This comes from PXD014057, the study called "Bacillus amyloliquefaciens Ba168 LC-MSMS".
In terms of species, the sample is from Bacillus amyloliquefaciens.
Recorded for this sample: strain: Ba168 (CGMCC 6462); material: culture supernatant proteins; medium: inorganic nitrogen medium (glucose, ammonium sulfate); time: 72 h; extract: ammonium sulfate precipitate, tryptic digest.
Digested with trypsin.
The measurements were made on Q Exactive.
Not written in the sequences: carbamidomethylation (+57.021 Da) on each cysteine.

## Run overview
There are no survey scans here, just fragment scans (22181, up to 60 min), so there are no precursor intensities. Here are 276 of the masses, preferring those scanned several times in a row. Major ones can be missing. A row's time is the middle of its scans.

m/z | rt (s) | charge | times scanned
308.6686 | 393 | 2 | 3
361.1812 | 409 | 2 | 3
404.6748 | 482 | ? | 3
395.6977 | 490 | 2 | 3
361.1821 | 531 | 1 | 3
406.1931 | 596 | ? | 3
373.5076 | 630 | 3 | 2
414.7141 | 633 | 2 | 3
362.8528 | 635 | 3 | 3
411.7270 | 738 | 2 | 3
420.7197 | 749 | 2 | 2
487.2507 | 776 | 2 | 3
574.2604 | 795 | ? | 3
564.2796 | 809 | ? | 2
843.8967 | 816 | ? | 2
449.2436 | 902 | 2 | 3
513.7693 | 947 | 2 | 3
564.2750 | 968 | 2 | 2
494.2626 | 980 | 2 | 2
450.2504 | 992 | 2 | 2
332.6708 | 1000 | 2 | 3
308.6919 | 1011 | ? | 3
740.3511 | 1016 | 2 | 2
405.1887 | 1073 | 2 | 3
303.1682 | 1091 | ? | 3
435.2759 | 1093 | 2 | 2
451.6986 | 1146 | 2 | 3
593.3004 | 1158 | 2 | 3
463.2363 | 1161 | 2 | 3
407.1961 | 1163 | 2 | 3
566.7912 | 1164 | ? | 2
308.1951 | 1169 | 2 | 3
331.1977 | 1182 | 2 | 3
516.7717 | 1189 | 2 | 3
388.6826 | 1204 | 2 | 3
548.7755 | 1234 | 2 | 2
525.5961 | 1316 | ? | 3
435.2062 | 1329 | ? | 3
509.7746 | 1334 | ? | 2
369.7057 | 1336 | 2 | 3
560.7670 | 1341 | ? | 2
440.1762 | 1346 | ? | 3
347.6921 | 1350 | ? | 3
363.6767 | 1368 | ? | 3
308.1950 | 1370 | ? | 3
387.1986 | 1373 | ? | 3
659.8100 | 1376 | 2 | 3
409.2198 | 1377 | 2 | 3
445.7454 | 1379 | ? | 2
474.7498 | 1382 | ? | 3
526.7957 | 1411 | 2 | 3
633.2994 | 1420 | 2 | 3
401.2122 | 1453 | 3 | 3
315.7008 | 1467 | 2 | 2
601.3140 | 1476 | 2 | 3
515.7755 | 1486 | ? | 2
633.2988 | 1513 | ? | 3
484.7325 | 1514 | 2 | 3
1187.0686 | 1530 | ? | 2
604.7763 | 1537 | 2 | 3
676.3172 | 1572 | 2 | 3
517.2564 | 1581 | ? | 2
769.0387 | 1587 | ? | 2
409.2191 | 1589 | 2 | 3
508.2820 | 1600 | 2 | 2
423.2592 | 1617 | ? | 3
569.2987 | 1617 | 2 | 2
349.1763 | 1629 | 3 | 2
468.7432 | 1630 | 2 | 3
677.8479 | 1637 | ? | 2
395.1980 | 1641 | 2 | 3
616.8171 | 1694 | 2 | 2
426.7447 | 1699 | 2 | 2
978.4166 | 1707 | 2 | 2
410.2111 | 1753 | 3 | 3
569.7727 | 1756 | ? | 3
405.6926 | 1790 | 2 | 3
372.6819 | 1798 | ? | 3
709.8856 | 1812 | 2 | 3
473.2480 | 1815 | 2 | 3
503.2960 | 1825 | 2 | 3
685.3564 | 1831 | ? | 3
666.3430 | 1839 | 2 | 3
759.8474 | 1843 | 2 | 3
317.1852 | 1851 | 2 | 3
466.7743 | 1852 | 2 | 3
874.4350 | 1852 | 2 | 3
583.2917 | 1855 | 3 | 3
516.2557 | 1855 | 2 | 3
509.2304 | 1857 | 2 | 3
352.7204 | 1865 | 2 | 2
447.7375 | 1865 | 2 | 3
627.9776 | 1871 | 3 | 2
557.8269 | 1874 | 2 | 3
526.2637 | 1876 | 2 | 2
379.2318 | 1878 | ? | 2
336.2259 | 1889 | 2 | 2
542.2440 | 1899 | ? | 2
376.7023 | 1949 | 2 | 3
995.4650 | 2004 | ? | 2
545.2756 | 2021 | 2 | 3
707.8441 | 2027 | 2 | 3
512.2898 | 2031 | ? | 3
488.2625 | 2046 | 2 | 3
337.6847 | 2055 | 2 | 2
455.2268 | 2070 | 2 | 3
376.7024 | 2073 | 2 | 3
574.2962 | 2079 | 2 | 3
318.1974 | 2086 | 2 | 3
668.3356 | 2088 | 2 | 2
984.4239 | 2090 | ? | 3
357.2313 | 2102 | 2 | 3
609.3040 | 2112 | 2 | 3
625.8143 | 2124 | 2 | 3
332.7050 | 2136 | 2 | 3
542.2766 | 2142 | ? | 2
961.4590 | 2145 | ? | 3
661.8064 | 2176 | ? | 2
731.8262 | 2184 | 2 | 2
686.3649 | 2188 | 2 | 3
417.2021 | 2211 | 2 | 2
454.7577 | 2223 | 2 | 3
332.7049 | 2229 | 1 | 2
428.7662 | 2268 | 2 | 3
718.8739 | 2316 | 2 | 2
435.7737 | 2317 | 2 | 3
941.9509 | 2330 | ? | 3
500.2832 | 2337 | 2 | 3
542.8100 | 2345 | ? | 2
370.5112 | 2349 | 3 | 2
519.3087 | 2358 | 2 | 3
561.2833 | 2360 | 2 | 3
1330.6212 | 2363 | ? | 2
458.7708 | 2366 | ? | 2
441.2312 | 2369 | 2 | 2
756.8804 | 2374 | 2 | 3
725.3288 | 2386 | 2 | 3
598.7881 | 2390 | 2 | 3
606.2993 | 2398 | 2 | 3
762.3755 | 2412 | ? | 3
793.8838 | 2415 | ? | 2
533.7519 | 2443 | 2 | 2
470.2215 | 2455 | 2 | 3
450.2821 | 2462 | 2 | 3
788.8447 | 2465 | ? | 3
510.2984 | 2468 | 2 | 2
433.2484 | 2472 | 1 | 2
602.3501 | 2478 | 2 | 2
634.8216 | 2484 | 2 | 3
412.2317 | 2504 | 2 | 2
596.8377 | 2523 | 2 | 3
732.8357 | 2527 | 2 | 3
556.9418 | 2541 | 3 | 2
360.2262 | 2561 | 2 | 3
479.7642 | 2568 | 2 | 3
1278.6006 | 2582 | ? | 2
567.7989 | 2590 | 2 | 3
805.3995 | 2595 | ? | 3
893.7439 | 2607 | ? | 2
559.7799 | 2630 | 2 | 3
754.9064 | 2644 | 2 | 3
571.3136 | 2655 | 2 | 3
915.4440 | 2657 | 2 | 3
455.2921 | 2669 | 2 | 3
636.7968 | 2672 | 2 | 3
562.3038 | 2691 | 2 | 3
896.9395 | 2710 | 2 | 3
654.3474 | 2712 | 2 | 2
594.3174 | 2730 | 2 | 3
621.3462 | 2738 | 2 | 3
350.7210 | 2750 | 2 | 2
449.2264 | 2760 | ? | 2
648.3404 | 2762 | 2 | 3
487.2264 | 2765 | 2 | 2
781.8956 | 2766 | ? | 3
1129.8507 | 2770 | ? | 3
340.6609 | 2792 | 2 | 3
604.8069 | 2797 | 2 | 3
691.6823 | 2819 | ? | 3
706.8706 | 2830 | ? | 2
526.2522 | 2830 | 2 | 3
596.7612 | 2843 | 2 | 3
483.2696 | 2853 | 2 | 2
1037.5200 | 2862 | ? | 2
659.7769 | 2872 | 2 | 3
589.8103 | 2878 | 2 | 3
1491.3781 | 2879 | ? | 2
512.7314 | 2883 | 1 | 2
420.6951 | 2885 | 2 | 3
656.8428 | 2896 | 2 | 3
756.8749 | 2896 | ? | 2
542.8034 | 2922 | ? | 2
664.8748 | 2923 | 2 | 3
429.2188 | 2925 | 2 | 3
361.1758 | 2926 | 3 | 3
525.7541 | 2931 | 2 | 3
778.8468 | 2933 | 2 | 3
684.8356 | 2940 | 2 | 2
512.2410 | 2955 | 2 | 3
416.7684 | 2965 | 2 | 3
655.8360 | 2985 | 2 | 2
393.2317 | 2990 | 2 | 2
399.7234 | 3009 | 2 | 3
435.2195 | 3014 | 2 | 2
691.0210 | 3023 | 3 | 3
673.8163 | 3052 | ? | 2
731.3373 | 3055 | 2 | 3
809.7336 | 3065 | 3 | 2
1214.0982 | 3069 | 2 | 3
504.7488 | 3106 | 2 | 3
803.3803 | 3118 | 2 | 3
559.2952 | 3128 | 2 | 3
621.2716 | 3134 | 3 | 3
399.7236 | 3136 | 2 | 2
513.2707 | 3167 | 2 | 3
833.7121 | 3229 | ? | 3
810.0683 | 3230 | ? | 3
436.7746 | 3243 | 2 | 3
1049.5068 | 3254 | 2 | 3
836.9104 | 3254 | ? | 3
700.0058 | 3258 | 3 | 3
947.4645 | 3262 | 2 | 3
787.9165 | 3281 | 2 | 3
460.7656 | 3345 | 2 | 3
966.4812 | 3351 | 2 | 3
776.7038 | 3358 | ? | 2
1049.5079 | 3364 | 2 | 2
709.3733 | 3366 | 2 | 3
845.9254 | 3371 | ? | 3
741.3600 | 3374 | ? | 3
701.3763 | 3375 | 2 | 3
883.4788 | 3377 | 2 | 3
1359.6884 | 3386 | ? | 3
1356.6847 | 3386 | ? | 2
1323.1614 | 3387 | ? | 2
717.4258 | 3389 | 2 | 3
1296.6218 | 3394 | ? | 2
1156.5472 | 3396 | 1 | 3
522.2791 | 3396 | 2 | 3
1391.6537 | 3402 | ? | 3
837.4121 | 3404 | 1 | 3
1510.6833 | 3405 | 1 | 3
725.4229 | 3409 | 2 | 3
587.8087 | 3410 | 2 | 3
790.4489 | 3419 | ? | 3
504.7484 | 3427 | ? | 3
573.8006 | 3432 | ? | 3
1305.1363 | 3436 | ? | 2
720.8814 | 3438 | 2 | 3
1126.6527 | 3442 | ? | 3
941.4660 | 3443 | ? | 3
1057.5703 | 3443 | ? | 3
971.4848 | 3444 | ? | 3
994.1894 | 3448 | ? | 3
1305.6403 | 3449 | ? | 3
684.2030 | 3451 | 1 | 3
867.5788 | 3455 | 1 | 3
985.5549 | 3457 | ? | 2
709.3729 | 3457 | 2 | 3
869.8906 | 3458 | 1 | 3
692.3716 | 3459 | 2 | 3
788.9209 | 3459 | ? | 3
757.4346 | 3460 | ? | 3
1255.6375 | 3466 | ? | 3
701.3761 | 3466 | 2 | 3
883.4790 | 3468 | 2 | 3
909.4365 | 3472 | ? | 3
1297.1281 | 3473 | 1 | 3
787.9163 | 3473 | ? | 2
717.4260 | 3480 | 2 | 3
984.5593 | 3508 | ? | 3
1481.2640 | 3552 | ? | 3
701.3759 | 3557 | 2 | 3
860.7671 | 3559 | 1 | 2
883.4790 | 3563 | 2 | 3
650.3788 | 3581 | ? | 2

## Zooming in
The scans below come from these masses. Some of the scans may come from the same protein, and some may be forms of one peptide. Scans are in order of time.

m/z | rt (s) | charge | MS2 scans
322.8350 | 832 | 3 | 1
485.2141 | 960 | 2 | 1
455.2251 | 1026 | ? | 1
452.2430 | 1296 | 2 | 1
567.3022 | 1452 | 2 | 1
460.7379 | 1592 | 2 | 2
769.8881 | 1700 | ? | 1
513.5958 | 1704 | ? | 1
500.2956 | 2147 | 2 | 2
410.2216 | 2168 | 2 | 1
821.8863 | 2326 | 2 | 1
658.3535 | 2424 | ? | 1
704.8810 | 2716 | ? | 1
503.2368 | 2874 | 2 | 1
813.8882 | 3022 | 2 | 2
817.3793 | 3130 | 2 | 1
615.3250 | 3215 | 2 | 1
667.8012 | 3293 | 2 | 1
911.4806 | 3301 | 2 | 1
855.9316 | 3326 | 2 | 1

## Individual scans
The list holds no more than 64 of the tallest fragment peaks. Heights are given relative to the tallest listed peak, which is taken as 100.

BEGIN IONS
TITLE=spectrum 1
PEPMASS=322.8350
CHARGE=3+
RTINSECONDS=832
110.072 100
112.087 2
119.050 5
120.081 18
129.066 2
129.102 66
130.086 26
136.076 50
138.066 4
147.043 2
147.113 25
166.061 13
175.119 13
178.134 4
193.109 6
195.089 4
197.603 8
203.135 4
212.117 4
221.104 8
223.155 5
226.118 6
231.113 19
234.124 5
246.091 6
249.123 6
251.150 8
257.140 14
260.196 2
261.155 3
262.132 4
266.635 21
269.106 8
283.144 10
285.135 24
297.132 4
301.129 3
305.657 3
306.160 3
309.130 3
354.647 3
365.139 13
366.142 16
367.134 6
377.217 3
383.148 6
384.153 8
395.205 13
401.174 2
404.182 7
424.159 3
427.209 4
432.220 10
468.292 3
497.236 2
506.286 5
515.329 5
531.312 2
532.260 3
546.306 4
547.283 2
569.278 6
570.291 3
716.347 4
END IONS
Leading candidate: IHFHGNNK
Estimated confidence: 99%
Annotation: {"147.11": "y1", "261.16": "y2", "432.22": "y4", "569.28": "y5", "716.35": "y6", "427.21": "y7(2+)", "251.15": "b2", "129.10": "y1-H2O", "130.09": "y1-NH3", "223.16": "a2", "309.13": "internal HGN", "110.07": "imm H", "120.08": "imm F"}

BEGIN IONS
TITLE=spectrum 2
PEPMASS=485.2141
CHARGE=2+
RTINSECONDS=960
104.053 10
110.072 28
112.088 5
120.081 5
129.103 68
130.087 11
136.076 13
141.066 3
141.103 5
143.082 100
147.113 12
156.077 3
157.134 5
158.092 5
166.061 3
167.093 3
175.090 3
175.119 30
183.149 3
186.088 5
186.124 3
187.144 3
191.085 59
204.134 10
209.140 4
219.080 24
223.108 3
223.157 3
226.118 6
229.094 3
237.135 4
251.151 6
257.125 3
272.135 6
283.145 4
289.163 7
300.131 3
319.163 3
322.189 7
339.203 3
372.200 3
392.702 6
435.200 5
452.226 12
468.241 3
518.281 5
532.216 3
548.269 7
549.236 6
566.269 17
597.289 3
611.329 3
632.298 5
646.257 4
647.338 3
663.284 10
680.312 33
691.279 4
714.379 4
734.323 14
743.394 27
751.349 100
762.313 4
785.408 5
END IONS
Leading candidate: SMANNYNR
Estimated confidence: 99%
Annotation: {"175.12": "y1", "289.16": "y2", "452.23": "y3", "566.27": "y4", "680.31": "y5", "751.35": "y6", "219.08": "b2", "158.09": "y1-NH3", "272.14": "y2-NH3", "435.20": "y3-NH3", "663.28": "y5-NH3", "734.32": "y6-NH3", "191.09": "a2", "186.09": "internal AN", "229.09": "internal NN", "300.13": "internal ANN", "104.05": "imm M", "112.09": "imm R-NH3", "136.08": "imm Y"}

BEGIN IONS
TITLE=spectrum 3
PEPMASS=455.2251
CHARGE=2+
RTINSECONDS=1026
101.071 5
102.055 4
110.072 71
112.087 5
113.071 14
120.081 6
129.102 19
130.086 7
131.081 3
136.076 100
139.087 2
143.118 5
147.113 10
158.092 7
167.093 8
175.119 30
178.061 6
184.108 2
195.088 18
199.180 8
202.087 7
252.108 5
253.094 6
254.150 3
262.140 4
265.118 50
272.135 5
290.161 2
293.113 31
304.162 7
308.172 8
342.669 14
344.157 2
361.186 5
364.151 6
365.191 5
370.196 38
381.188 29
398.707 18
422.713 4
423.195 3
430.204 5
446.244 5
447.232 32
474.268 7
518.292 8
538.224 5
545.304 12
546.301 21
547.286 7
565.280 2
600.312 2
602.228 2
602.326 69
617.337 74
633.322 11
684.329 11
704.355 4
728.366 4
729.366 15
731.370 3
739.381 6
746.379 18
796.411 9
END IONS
Leading candidate: YEAVSANR
Estimated confidence: 99%
Annotation: {"175.12": "y1", "447.23": "y4", "546.30": "y5", "617.34": "y6", "746.38": "y7", "293.11": "b2", "364.15": "b3", "158.09": "y1-NH3", "272.14": "y2-NH3", "430.20": "y4-NH3", "600.31": "y6-NH3", "728.37": "y7-H2O", "265.12": "a2", "102.06": "imm E", "112.09": "imm R-NH3", "136.08": "imm Y"}

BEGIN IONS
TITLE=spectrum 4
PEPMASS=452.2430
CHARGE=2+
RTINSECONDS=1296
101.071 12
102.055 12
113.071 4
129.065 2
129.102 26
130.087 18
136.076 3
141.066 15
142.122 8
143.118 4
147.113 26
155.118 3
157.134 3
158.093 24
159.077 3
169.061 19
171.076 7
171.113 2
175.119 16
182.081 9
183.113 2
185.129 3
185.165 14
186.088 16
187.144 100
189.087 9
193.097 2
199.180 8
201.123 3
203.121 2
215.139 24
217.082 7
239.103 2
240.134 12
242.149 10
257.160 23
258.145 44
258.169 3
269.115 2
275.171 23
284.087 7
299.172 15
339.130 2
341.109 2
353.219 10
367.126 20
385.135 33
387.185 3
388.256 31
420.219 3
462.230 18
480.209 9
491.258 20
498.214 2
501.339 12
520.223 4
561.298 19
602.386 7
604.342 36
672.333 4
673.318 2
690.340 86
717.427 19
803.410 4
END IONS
Leading candidate: EGDTLIQK
Estimated confidence: 99%
Annotation: {"147.11": "y1", "275.17": "y2", "388.26": "y3", "501.34": "y4", "602.39": "y5", "129.10": "y1-H2O", "130.09": "y1-NH3", "257.16": "y2-H2O", "258.15": "y2-NH3", "169.06": "b2-H2O", "284.09": "b3-H2O", "385.14": "b4-H2O", "498.21": "b5-H2O", "102.06": "a1", "159.08": "a2", "387.19": "internal GDTL", "101.07": "imm Q"}

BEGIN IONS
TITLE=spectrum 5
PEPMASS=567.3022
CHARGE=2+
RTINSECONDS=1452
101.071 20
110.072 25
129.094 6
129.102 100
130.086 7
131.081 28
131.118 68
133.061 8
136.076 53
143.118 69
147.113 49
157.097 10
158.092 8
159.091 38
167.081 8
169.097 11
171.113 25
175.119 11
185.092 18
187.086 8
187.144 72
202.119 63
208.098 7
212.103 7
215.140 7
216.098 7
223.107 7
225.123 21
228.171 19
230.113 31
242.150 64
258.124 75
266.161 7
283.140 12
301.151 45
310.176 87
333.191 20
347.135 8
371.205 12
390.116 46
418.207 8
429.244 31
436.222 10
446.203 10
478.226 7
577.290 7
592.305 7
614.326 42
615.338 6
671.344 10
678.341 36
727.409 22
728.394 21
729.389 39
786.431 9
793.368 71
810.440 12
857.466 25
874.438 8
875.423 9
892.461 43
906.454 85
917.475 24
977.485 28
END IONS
Leading candidate: IQYGGSVKPAN
Estimated confidence: 99%
Annotation: {"133.06": "y1", "301.15": "y3", "429.24": "y4", "729.39": "y8", "242.15": "b2", "283.14": "y3-H2O", "874.44": "y9-H2O", "875.42": "y9-NH3", "225.12": "b2-NH3", "101.07": "imm Q", "136.08": "imm Y"}

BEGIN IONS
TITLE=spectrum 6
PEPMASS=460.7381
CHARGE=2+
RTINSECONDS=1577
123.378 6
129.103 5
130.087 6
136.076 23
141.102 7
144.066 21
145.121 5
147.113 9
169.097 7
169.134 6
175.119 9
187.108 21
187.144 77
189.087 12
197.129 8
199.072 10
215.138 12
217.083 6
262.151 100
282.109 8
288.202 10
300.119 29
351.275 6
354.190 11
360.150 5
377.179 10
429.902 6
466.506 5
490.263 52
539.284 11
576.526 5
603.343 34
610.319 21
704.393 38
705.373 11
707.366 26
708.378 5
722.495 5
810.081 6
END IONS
Leading candidate: DTTIIDSR
Estimated confidence: 99%
Annotation: {"175.12": "y1", "262.15": "y2", "377.18": "y3", "490.26": "y4", "603.34": "y5", "704.39": "y6", "217.08": "b2", "360.15": "y3-NH3", "199.07": "b2-H2O", "300.12": "b3-H2O", "189.09": "a2", "187.14": "internal TI-CO", "197.13": "internal TI-H2O", "215.14": "internal TI"}

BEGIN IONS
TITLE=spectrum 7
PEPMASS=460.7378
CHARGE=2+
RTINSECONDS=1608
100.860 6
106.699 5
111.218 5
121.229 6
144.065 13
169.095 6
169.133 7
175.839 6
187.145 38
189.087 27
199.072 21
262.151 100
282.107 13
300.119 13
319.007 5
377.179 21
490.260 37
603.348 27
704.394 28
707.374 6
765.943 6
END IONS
The same precursor as scan 6. Shared peaks include that scan's y2, y3, y4, y5 and y6.
Leading candidate: DTTIIDSR
Estimated confidence: 99%
Annotation: {"262.15": "y2", "377.18": "y3", "490.26": "y4", "603.35": "y5", "704.39": "y6", "199.07": "b2-H2O", "300.12": "b3-H2O", "189.09": "a2"}

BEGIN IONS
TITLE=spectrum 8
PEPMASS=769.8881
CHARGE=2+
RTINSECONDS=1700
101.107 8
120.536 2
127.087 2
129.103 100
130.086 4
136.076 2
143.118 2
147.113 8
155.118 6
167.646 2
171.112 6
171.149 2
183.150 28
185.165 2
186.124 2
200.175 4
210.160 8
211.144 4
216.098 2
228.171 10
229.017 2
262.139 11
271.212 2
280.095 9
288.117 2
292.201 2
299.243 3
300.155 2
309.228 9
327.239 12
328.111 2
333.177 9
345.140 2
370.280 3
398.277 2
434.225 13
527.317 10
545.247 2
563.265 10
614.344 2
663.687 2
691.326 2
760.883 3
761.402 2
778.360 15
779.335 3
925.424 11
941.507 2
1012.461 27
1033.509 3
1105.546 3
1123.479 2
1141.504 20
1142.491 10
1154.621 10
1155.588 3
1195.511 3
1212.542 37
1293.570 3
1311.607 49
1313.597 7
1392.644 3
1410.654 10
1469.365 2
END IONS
Leading candidate: KVVAESFSQETADK
Estimated confidence: 99%
Annotation: {"147.11": "y1", "262.14": "y2", "333.18": "y3", "434.23": "y4", "563.27": "y5", "691.33": "y6", "778.36": "y7", "925.42": "y8", "1012.46": "y9", "1141.50": "y10", "1212.54": "y11", "1311.61": "y12", "1410.65": "y13", "228.17": "b2", "327.24": "b3", "398.28": "b4", "527.32": "b5", "614.34": "b6", "1105.55": "b10", "1392.64": "b13", "129.10": "y1-H2O", "130.09": "y1-NH3", "1123.48": "y10-H2O", "1195.51": "y11-NH3", "210.16": "b2-H2O", "211.14": "b2-NH3", "309.23": "b3-H2O", "101.11": "a1", "200.18": "a2", "299.24": "a3", "370.28": "a4", "760.88": "precursor-H2O(2+)", "143.12": "internal VA-CO", "171.11": "internal VA", "216.10": "internal SQ", "288.12": "internal AES", "300.16": "internal VAE", "345.14": "internal SQE"}

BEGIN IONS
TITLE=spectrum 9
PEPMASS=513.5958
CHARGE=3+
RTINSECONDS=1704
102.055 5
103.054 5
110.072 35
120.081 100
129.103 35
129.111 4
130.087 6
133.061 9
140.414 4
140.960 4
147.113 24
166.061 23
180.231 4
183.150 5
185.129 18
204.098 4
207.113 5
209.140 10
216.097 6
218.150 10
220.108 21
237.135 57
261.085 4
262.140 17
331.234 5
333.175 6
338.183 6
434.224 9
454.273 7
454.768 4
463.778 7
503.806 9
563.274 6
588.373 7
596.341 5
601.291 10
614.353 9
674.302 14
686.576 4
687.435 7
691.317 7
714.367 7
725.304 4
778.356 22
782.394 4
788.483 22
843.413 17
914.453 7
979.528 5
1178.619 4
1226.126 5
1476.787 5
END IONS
The same neutral mass as scan 8, at another charge and at about the same time. Shared peaks include scan 8's b6, y1, y2, y3, y4, y5, y6 and y7.
Leading candidate: KVVAESFSQETADK
Estimated confidence: 99%
Annotation: {"147.11": "y1", "262.14": "y2", "333.18": "y3", "434.22": "y4", "563.27": "y5", "691.32": "y6", "778.36": "y7", "614.35": "b6", "129.10": "y1-H2O", "130.09": "y1-NH3", "674.30": "y6-NH3", "596.34": "b6-H2O", "102.06": "imm E", "120.08": "imm F"}

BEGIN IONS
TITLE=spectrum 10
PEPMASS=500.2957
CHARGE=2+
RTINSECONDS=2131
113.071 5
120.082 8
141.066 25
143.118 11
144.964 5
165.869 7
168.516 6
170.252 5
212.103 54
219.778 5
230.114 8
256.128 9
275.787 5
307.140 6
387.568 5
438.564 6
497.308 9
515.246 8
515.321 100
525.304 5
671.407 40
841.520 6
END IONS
Leading candidate: GTAVGVPGTLK
Estimated confidence: 90%
Annotation: {"515.32": "y5", "671.41": "y7", "841.52": "y9", "230.11": "b3", "497.31": "y5-H2O", "141.07": "b2-H2O", "212.10": "b3-H2O", "256.13": "internal PGT"}

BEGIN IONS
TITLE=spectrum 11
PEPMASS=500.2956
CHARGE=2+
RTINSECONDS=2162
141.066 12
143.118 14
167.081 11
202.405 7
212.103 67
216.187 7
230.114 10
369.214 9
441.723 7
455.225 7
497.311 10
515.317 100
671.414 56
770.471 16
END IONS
Same precursor as scan 10. Shared peaks include scan 10's b3, y5 and y7.
Leading candidate: GTAVGVPGTLK
Estimated confidence: 90%
Annotation: {"515.32": "y5", "671.41": "y7", "770.47": "y8", "230.11": "b3", "497.31": "y5-H2O", "141.07": "b2-H2O", "212.10": "b3-H2O", "369.21": "internal PGTL"}

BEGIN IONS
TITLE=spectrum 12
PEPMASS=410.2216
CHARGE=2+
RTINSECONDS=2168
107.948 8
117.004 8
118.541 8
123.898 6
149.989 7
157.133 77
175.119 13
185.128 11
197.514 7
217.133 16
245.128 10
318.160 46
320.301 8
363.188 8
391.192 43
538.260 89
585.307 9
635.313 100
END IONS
Leading candidate: AIPFSER
Estimated confidence: 99%
Annotation: {"175.12": "y1", "391.19": "y3", "538.26": "y4", "635.31": "y5", "318.16": "y5(2+)", "185.13": "b2", "157.13": "a2", "217.13": "internal PF-CO", "245.13": "internal PF"}

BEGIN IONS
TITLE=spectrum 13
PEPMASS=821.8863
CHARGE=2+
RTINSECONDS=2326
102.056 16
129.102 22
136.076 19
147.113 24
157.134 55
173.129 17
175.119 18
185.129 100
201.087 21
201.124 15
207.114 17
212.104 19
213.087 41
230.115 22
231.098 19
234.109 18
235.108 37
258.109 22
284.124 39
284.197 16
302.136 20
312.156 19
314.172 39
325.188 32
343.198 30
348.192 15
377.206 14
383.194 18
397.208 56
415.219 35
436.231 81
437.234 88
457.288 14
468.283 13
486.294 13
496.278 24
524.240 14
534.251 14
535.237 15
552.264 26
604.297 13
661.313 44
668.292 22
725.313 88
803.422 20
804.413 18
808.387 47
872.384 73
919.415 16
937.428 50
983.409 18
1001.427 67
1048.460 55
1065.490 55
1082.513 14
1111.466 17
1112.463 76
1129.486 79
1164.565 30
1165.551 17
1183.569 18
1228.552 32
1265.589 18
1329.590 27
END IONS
Leading candidate: LAETVQEFGGSM(ox)TEK
Estimated confidence: 99%
Annotation: {"147.11": "y1", "377.21": "y3", "524.24": "y4", "668.29": "y6", "725.31": "y7", "872.38": "y8", "1001.43": "y9", "1129.49": "y10", "1228.55": "y11", "1329.59": "y12", "185.13": "b2", "314.17": "b3", "415.22": "b4", "129.10": "y1-H2O", "604.30": "y6-CH4SO", "661.31": "y7-CH4SO", "808.39": "y8-CH4SO", "937.43": "y9-CH4SO", "983.41": "y9-H2O", "1065.49": "y10-CH4SO", "1111.47": "y10-H2O", "1112.46": "y10-NH3", "397.21": "b4-H2O", "496.28": "b5-H2O", "157.13": "a2", "173.13": "internal TV-CO", "201.09": "internal AE", "201.12": "internal TV", "213.09": "internal ET-H2O", "230.12": "internal QE-CO", "231.10": "internal ET", "258.11": "internal QE", "284.12": "internal AET-H2O", "302.14": "internal AET", "102.06": "imm E"}

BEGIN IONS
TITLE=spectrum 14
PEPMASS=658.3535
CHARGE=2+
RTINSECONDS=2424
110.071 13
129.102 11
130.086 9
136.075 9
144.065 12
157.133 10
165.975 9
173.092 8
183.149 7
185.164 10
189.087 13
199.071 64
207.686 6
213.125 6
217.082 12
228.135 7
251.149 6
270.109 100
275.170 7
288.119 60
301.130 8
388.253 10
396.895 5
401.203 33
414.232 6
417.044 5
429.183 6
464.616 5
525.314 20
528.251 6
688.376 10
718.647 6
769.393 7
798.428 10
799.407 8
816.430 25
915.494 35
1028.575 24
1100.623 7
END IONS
Leading candidate: DTALVQYHLQK
Estimated confidence: 99%
Annotation: {"275.17": "y2", "388.25": "y3", "525.31": "y4", "688.38": "y5", "816.43": "y6", "915.49": "y7", "1028.58": "y8", "217.08": "b2", "288.12": "b3", "401.20": "b4", "129.10": "y1-H2O", "130.09": "y1-NH3", "799.41": "y6-NH3", "199.07": "b2-H2O", "270.11": "b3-H2O", "189.09": "a2", "173.09": "internal TA", "228.14": "internal VQ", "251.15": "internal HL", "301.13": "internal YH", "528.25": "internal VQYH", "110.07": "imm H", "136.08": "imm Y"}

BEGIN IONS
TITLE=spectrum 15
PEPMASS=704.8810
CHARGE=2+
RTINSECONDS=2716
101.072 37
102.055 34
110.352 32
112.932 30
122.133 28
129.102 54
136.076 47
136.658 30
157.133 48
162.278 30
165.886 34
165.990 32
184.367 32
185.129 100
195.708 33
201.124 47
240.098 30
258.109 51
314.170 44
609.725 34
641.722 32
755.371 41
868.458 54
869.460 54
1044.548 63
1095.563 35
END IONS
Leading candidate: AIEQVLQSDHIR
Estimated confidence: 75%
Annotation: {"755.37": "y6", "868.46": "y7", "1095.56": "y9", "185.13": "b2", "314.17": "b3", "869.46": "b8", "157.13": "a2", "101.07": "imm Q", "102.06": "imm E"}

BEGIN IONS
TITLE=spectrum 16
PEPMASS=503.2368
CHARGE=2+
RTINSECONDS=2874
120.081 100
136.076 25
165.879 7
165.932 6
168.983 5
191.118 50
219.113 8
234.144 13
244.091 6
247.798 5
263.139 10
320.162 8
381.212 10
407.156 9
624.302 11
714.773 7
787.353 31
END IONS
Leading candidate: AFYDGAFSK
Estimated confidence: 99%
Annotation: {"234.14": "y2", "381.21": "y3", "624.30": "y6", "787.35": "y7", "219.11": "b2", "191.12": "a2", "244.09": "internal DGA", "407.16": "internal YDGA", "120.08": "imm F", "136.08": "imm Y"}

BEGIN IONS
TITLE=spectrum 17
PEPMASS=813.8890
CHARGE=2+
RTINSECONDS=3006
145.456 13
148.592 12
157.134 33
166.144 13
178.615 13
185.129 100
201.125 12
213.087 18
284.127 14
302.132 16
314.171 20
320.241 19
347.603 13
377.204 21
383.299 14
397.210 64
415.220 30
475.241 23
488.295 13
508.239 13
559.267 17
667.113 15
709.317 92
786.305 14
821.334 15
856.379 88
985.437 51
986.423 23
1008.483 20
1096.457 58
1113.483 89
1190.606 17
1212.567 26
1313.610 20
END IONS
Relative to scan 13, the neutral mass is about 15.99 Da lighter. Recurring here: that scan's b2, b3, b4 and y3. Moved by the same mass: scan 13's y4 to 508.24, y7 to 709.32, y8 to 856.38, y9 to 985.44, y10 to 1113.48.
Leading candidate: LAETVQEFGGSMTEK
Estimated confidence: 99%
Annotation: {"377.20": "y3", "508.24": "y4", "709.32": "y7", "856.38": "y8", "985.44": "y9", "1113.48": "y10", "1212.57": "y11", "1313.61": "y12", "185.13": "b2", "314.17": "b3", "415.22": "b4", "1096.46": "y10-NH3", "397.21": "b4-H2O", "157.13": "a2", "201.13": "internal TV"}

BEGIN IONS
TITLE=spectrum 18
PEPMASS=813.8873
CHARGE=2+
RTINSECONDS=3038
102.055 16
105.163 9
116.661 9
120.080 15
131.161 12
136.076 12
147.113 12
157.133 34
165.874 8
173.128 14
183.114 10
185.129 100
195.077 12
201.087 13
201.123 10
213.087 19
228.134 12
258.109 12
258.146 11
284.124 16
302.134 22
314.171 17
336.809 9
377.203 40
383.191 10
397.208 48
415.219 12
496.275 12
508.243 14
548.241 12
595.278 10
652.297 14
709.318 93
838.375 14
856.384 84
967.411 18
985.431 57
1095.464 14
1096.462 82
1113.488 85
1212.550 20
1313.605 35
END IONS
Same precursor as scan 17. Shared peaks include scan 17's y3, y4, y7, y8, y9, y10, y11 and y12.
Leading candidate: LAETVQEFGGSMTEK
Estimated confidence: 99%
Annotation: {"147.11": "y1", "377.20": "y3", "508.24": "y4", "595.28": "y5", "652.30": "y6", "709.32": "y7", "856.38": "y8", "985.43": "y9", "1113.49": "y10", "1212.55": "y11", "1313.61": "y12", "185.13": "b2", "314.17": "b3", "415.22": "b4", "258.15": "y2-H2O", "838.38": "y8-H2O", "967.41": "y9-H2O", "1096.46": "y10-NH3", "548.24": "y10-H2O(2+)", "397.21": "b4-H2O", "496.28": "b5-H2O", "157.13": "a2", "173.13": "internal TV-CO", "183.11": "internal TV-H2O", "201.09": "internal AE", "201.12": "internal TV", "228.13": "internal VQ", "258.11": "internal QE", "284.12": "internal AET-H2O", "302.13": "internal AET", "102.06": "imm E", "120.08": "imm F"}

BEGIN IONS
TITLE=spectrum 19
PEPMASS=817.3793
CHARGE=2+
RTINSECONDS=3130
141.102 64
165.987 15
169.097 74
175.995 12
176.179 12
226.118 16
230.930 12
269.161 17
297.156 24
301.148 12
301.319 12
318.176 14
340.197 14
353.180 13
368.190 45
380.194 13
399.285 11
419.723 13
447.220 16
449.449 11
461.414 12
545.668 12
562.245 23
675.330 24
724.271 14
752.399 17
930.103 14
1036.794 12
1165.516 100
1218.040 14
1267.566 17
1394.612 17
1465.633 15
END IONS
Leading candidate: APAGATPDMFLDENGK
Estimated confidence: 99%
Annotation: {"318.18": "y3", "447.22": "y4", "562.25": "y5", "675.33": "y6", "1165.52": "y10", "1394.61": "y13", "169.10": "b2", "297.16": "b4", "368.19": "b5", "301.15": "y3-NH3", "141.10": "a2", "269.16": "a4", "340.20": "a5", "226.12": "internal PAG"}

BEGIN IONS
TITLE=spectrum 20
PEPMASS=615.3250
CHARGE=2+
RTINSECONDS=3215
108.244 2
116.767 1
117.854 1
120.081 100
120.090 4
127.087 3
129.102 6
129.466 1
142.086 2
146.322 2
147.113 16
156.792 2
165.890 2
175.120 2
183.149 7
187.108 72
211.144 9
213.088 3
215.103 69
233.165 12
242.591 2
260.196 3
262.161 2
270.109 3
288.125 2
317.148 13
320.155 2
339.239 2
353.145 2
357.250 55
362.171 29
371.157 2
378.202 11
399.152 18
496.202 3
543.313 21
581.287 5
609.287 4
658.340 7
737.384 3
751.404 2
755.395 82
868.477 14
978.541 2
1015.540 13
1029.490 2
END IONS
Leading candidate: DVFLPDGEPLK
Estimated confidence: 99%
Annotation: {"147.11": "y1", "260.20": "y2", "357.25": "y3", "543.31": "y5", "658.34": "y6", "755.40": "y7", "378.20": "y7(2+)", "868.48": "y8", "1015.54": "y9", "215.10": "b2", "362.17": "b3", "129.10": "y1-H2O", "339.24": "y3-H2O", "737.38": "y7-H2O", "187.11": "a2", "183.15": "internal LP-CO", "211.14": "internal LP", "213.09": "internal PD", "270.11": "internal PDG", "399.15": "internal PDGE", "496.20": "internal PDGEP", "609.29": "internal PDGEPL", "120.08": "imm F"}

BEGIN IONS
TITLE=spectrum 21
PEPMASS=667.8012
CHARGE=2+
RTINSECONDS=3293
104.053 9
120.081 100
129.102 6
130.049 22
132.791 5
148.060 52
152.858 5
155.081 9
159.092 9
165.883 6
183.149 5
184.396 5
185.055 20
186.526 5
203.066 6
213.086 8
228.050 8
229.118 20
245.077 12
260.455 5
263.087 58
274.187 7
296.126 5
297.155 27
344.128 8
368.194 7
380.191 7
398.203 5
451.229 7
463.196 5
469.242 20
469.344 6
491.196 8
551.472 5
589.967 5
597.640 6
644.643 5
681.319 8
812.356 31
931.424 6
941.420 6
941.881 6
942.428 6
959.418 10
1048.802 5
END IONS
Against scan 19, this peptide measures about 299.16 Da lighter. Recurring here: that scan's b4 and b5. Moved by the same mass: that scan's y4 to 148.06 (y1 here), y5 to 263.09 (y2 here).
Leading candidate: APAGATPDMFLDE
Estimated confidence: 99%
Annotation: {"148.06": "y1", "263.09": "y2", "297.16": "b4", "368.19": "b5", "469.24": "b6", "681.32": "b8", "812.36": "b9", "959.42": "b10", "130.05": "y1-H2O", "245.08": "y2-H2O", "451.23": "b6-H2O", "941.42": "b10-H2O", "213.09": "internal PD", "229.12": "internal LD", "344.13": "internal PDM", "398.20": "internal PAGAT", "491.20": "internal PDMF", "104.05": "imm M", "120.08": "imm F", "942.43": "b10-H2O isotope"}

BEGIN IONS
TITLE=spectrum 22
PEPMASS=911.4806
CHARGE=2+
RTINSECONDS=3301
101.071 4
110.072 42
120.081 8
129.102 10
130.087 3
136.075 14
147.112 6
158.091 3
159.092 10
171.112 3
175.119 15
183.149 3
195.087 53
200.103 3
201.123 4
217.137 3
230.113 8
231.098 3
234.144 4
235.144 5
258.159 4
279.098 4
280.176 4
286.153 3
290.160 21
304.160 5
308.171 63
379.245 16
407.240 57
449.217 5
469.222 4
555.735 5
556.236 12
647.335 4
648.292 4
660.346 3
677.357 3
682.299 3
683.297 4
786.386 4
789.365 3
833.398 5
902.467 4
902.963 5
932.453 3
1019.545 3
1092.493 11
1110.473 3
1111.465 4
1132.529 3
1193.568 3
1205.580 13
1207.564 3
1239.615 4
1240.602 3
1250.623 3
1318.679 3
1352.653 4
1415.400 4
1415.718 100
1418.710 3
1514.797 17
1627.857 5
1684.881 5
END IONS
Leading candidate: HGIVPIICVGETLEER
Estimated confidence: 99%
Annotation: {"175.12": "y1", "304.16": "y2", "647.34": "y5", "833.40": "y7", "1092.49": "y9", "1205.58": "y10", "1415.72": "y12", "1514.80": "y13", "1627.86": "y14", "1684.88": "y15", "195.09": "b2", "308.17": "b3", "407.24": "b4", "158.09": "y1-NH3", "286.15": "y2-H2O", "290.16": "b3-H2O", "280.18": "a3", "379.25": "a4", "902.47": "precursor-H2O(2+)", "902.96": "precursor-NH3(2+)", "171.11": "internal GI", "231.10": "internal ET", "110.07": "imm H"}

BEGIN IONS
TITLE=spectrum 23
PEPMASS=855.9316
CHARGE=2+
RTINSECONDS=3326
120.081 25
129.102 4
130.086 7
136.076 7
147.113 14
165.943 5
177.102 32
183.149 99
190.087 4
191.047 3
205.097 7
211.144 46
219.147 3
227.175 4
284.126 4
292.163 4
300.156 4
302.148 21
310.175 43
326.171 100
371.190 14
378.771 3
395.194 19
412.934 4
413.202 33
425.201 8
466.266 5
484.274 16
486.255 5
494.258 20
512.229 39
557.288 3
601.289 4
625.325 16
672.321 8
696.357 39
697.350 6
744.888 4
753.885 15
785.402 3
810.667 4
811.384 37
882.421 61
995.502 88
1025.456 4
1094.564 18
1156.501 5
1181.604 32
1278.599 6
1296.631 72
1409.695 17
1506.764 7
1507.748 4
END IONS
Leading candidate: GFPIDSVLADAISDYK
Estimated confidence: 99%
Annotation: {"147.11": "y1", "310.18": "y2", "425.20": "y3", "512.23": "y4", "625.33": "y5", "696.36": "y6", "811.38": "y7", "882.42": "y8", "995.50": "y9", "1094.56": "y10", "1181.60": "y11", "1296.63": "y12", "1409.70": "y13", "1506.76": "y14", "753.89": "y14(2+)", "205.10": "b2", "302.15": "b3", "129.10": "y1-H2O", "130.09": "y1-NH3", "292.16": "y2-H2O", "1278.60": "y12-H2O", "744.89": "y14-H2O(2+)", "177.10": "a2", "183.15": "internal PI-CO", "211.14": "internal PI", "300.16": "internal LAD", "326.17": "internal PID", "371.19": "internal LADA", "413.20": "internal PIDS", "120.08": "imm F", "136.08": "imm Y"}

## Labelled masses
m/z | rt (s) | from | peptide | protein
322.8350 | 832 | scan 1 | IHFHGNNK | lysA
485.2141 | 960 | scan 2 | SMANNYNR | lysA
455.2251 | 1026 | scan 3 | YEAVSANR | lysA
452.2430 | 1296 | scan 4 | EGDTLIQK | ggt
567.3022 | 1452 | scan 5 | IQYGGSVKPAN | tpiA
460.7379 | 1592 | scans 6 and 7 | DTTIIDSR | ggt
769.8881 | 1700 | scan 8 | KVVAESFSQETADK | tpiA
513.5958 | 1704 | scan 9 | KVVAESFSQETADK | tpiA
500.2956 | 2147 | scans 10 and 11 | GTAVGVPGTLK | ggt
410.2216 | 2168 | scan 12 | AIPFSER | ggt
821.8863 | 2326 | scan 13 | LAETVQEFGGSM(ox)TEK | ggt
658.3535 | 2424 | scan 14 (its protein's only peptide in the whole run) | DTALVQYHLQK | Capsular biosynthesis protein (A0AAP7N938) (rests on one peptide)
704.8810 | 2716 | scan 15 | AIEQVLQSDHIR (uncertain) | lysA, if the peptide is right
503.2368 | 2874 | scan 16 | AFYDGAFSK | ggt
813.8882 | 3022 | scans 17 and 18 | LAETVQEFGGSMTEK | ggt
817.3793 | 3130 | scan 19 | APAGATPDMFLDENGK | ggt
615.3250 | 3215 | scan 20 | DVFLPDGEPLK | ggt
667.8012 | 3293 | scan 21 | APAGATPDMFLDE | ggt
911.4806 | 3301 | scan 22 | HGIVPIICVGETLEER | tpiA
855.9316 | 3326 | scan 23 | GFPIDSVLADAISDYK | ggt

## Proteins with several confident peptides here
- Scans 1, 2 and 3: 3 peptides of Diaminopimelate decarboxylase (lysA, A0AAP3YBZ3). These scans cover residues 105-112, 338-345 and 393-400 of its 439 residues. Scan 15 may belong here too.
- Scans 4, 6, 7, 10, 11, 12, 13, 16, 17, 18, 19, 20, 21 and 23: 10 peptides of Glutathione hydrolase proenzyme (ggt, A0AAP4DGA4). These scans cover residues 108-115, 118-140, 144-154, 182-197, 207-225, 241-249 and 251-265 of its 591 residues.
- Scans 5, 8, 9 and 22: 3 peptides of Triosephosphate isomerase (tpiA, A0A9Q3QHV5). These scans cover residues 119-134, 192-205 and 208-218 of its 253 residues.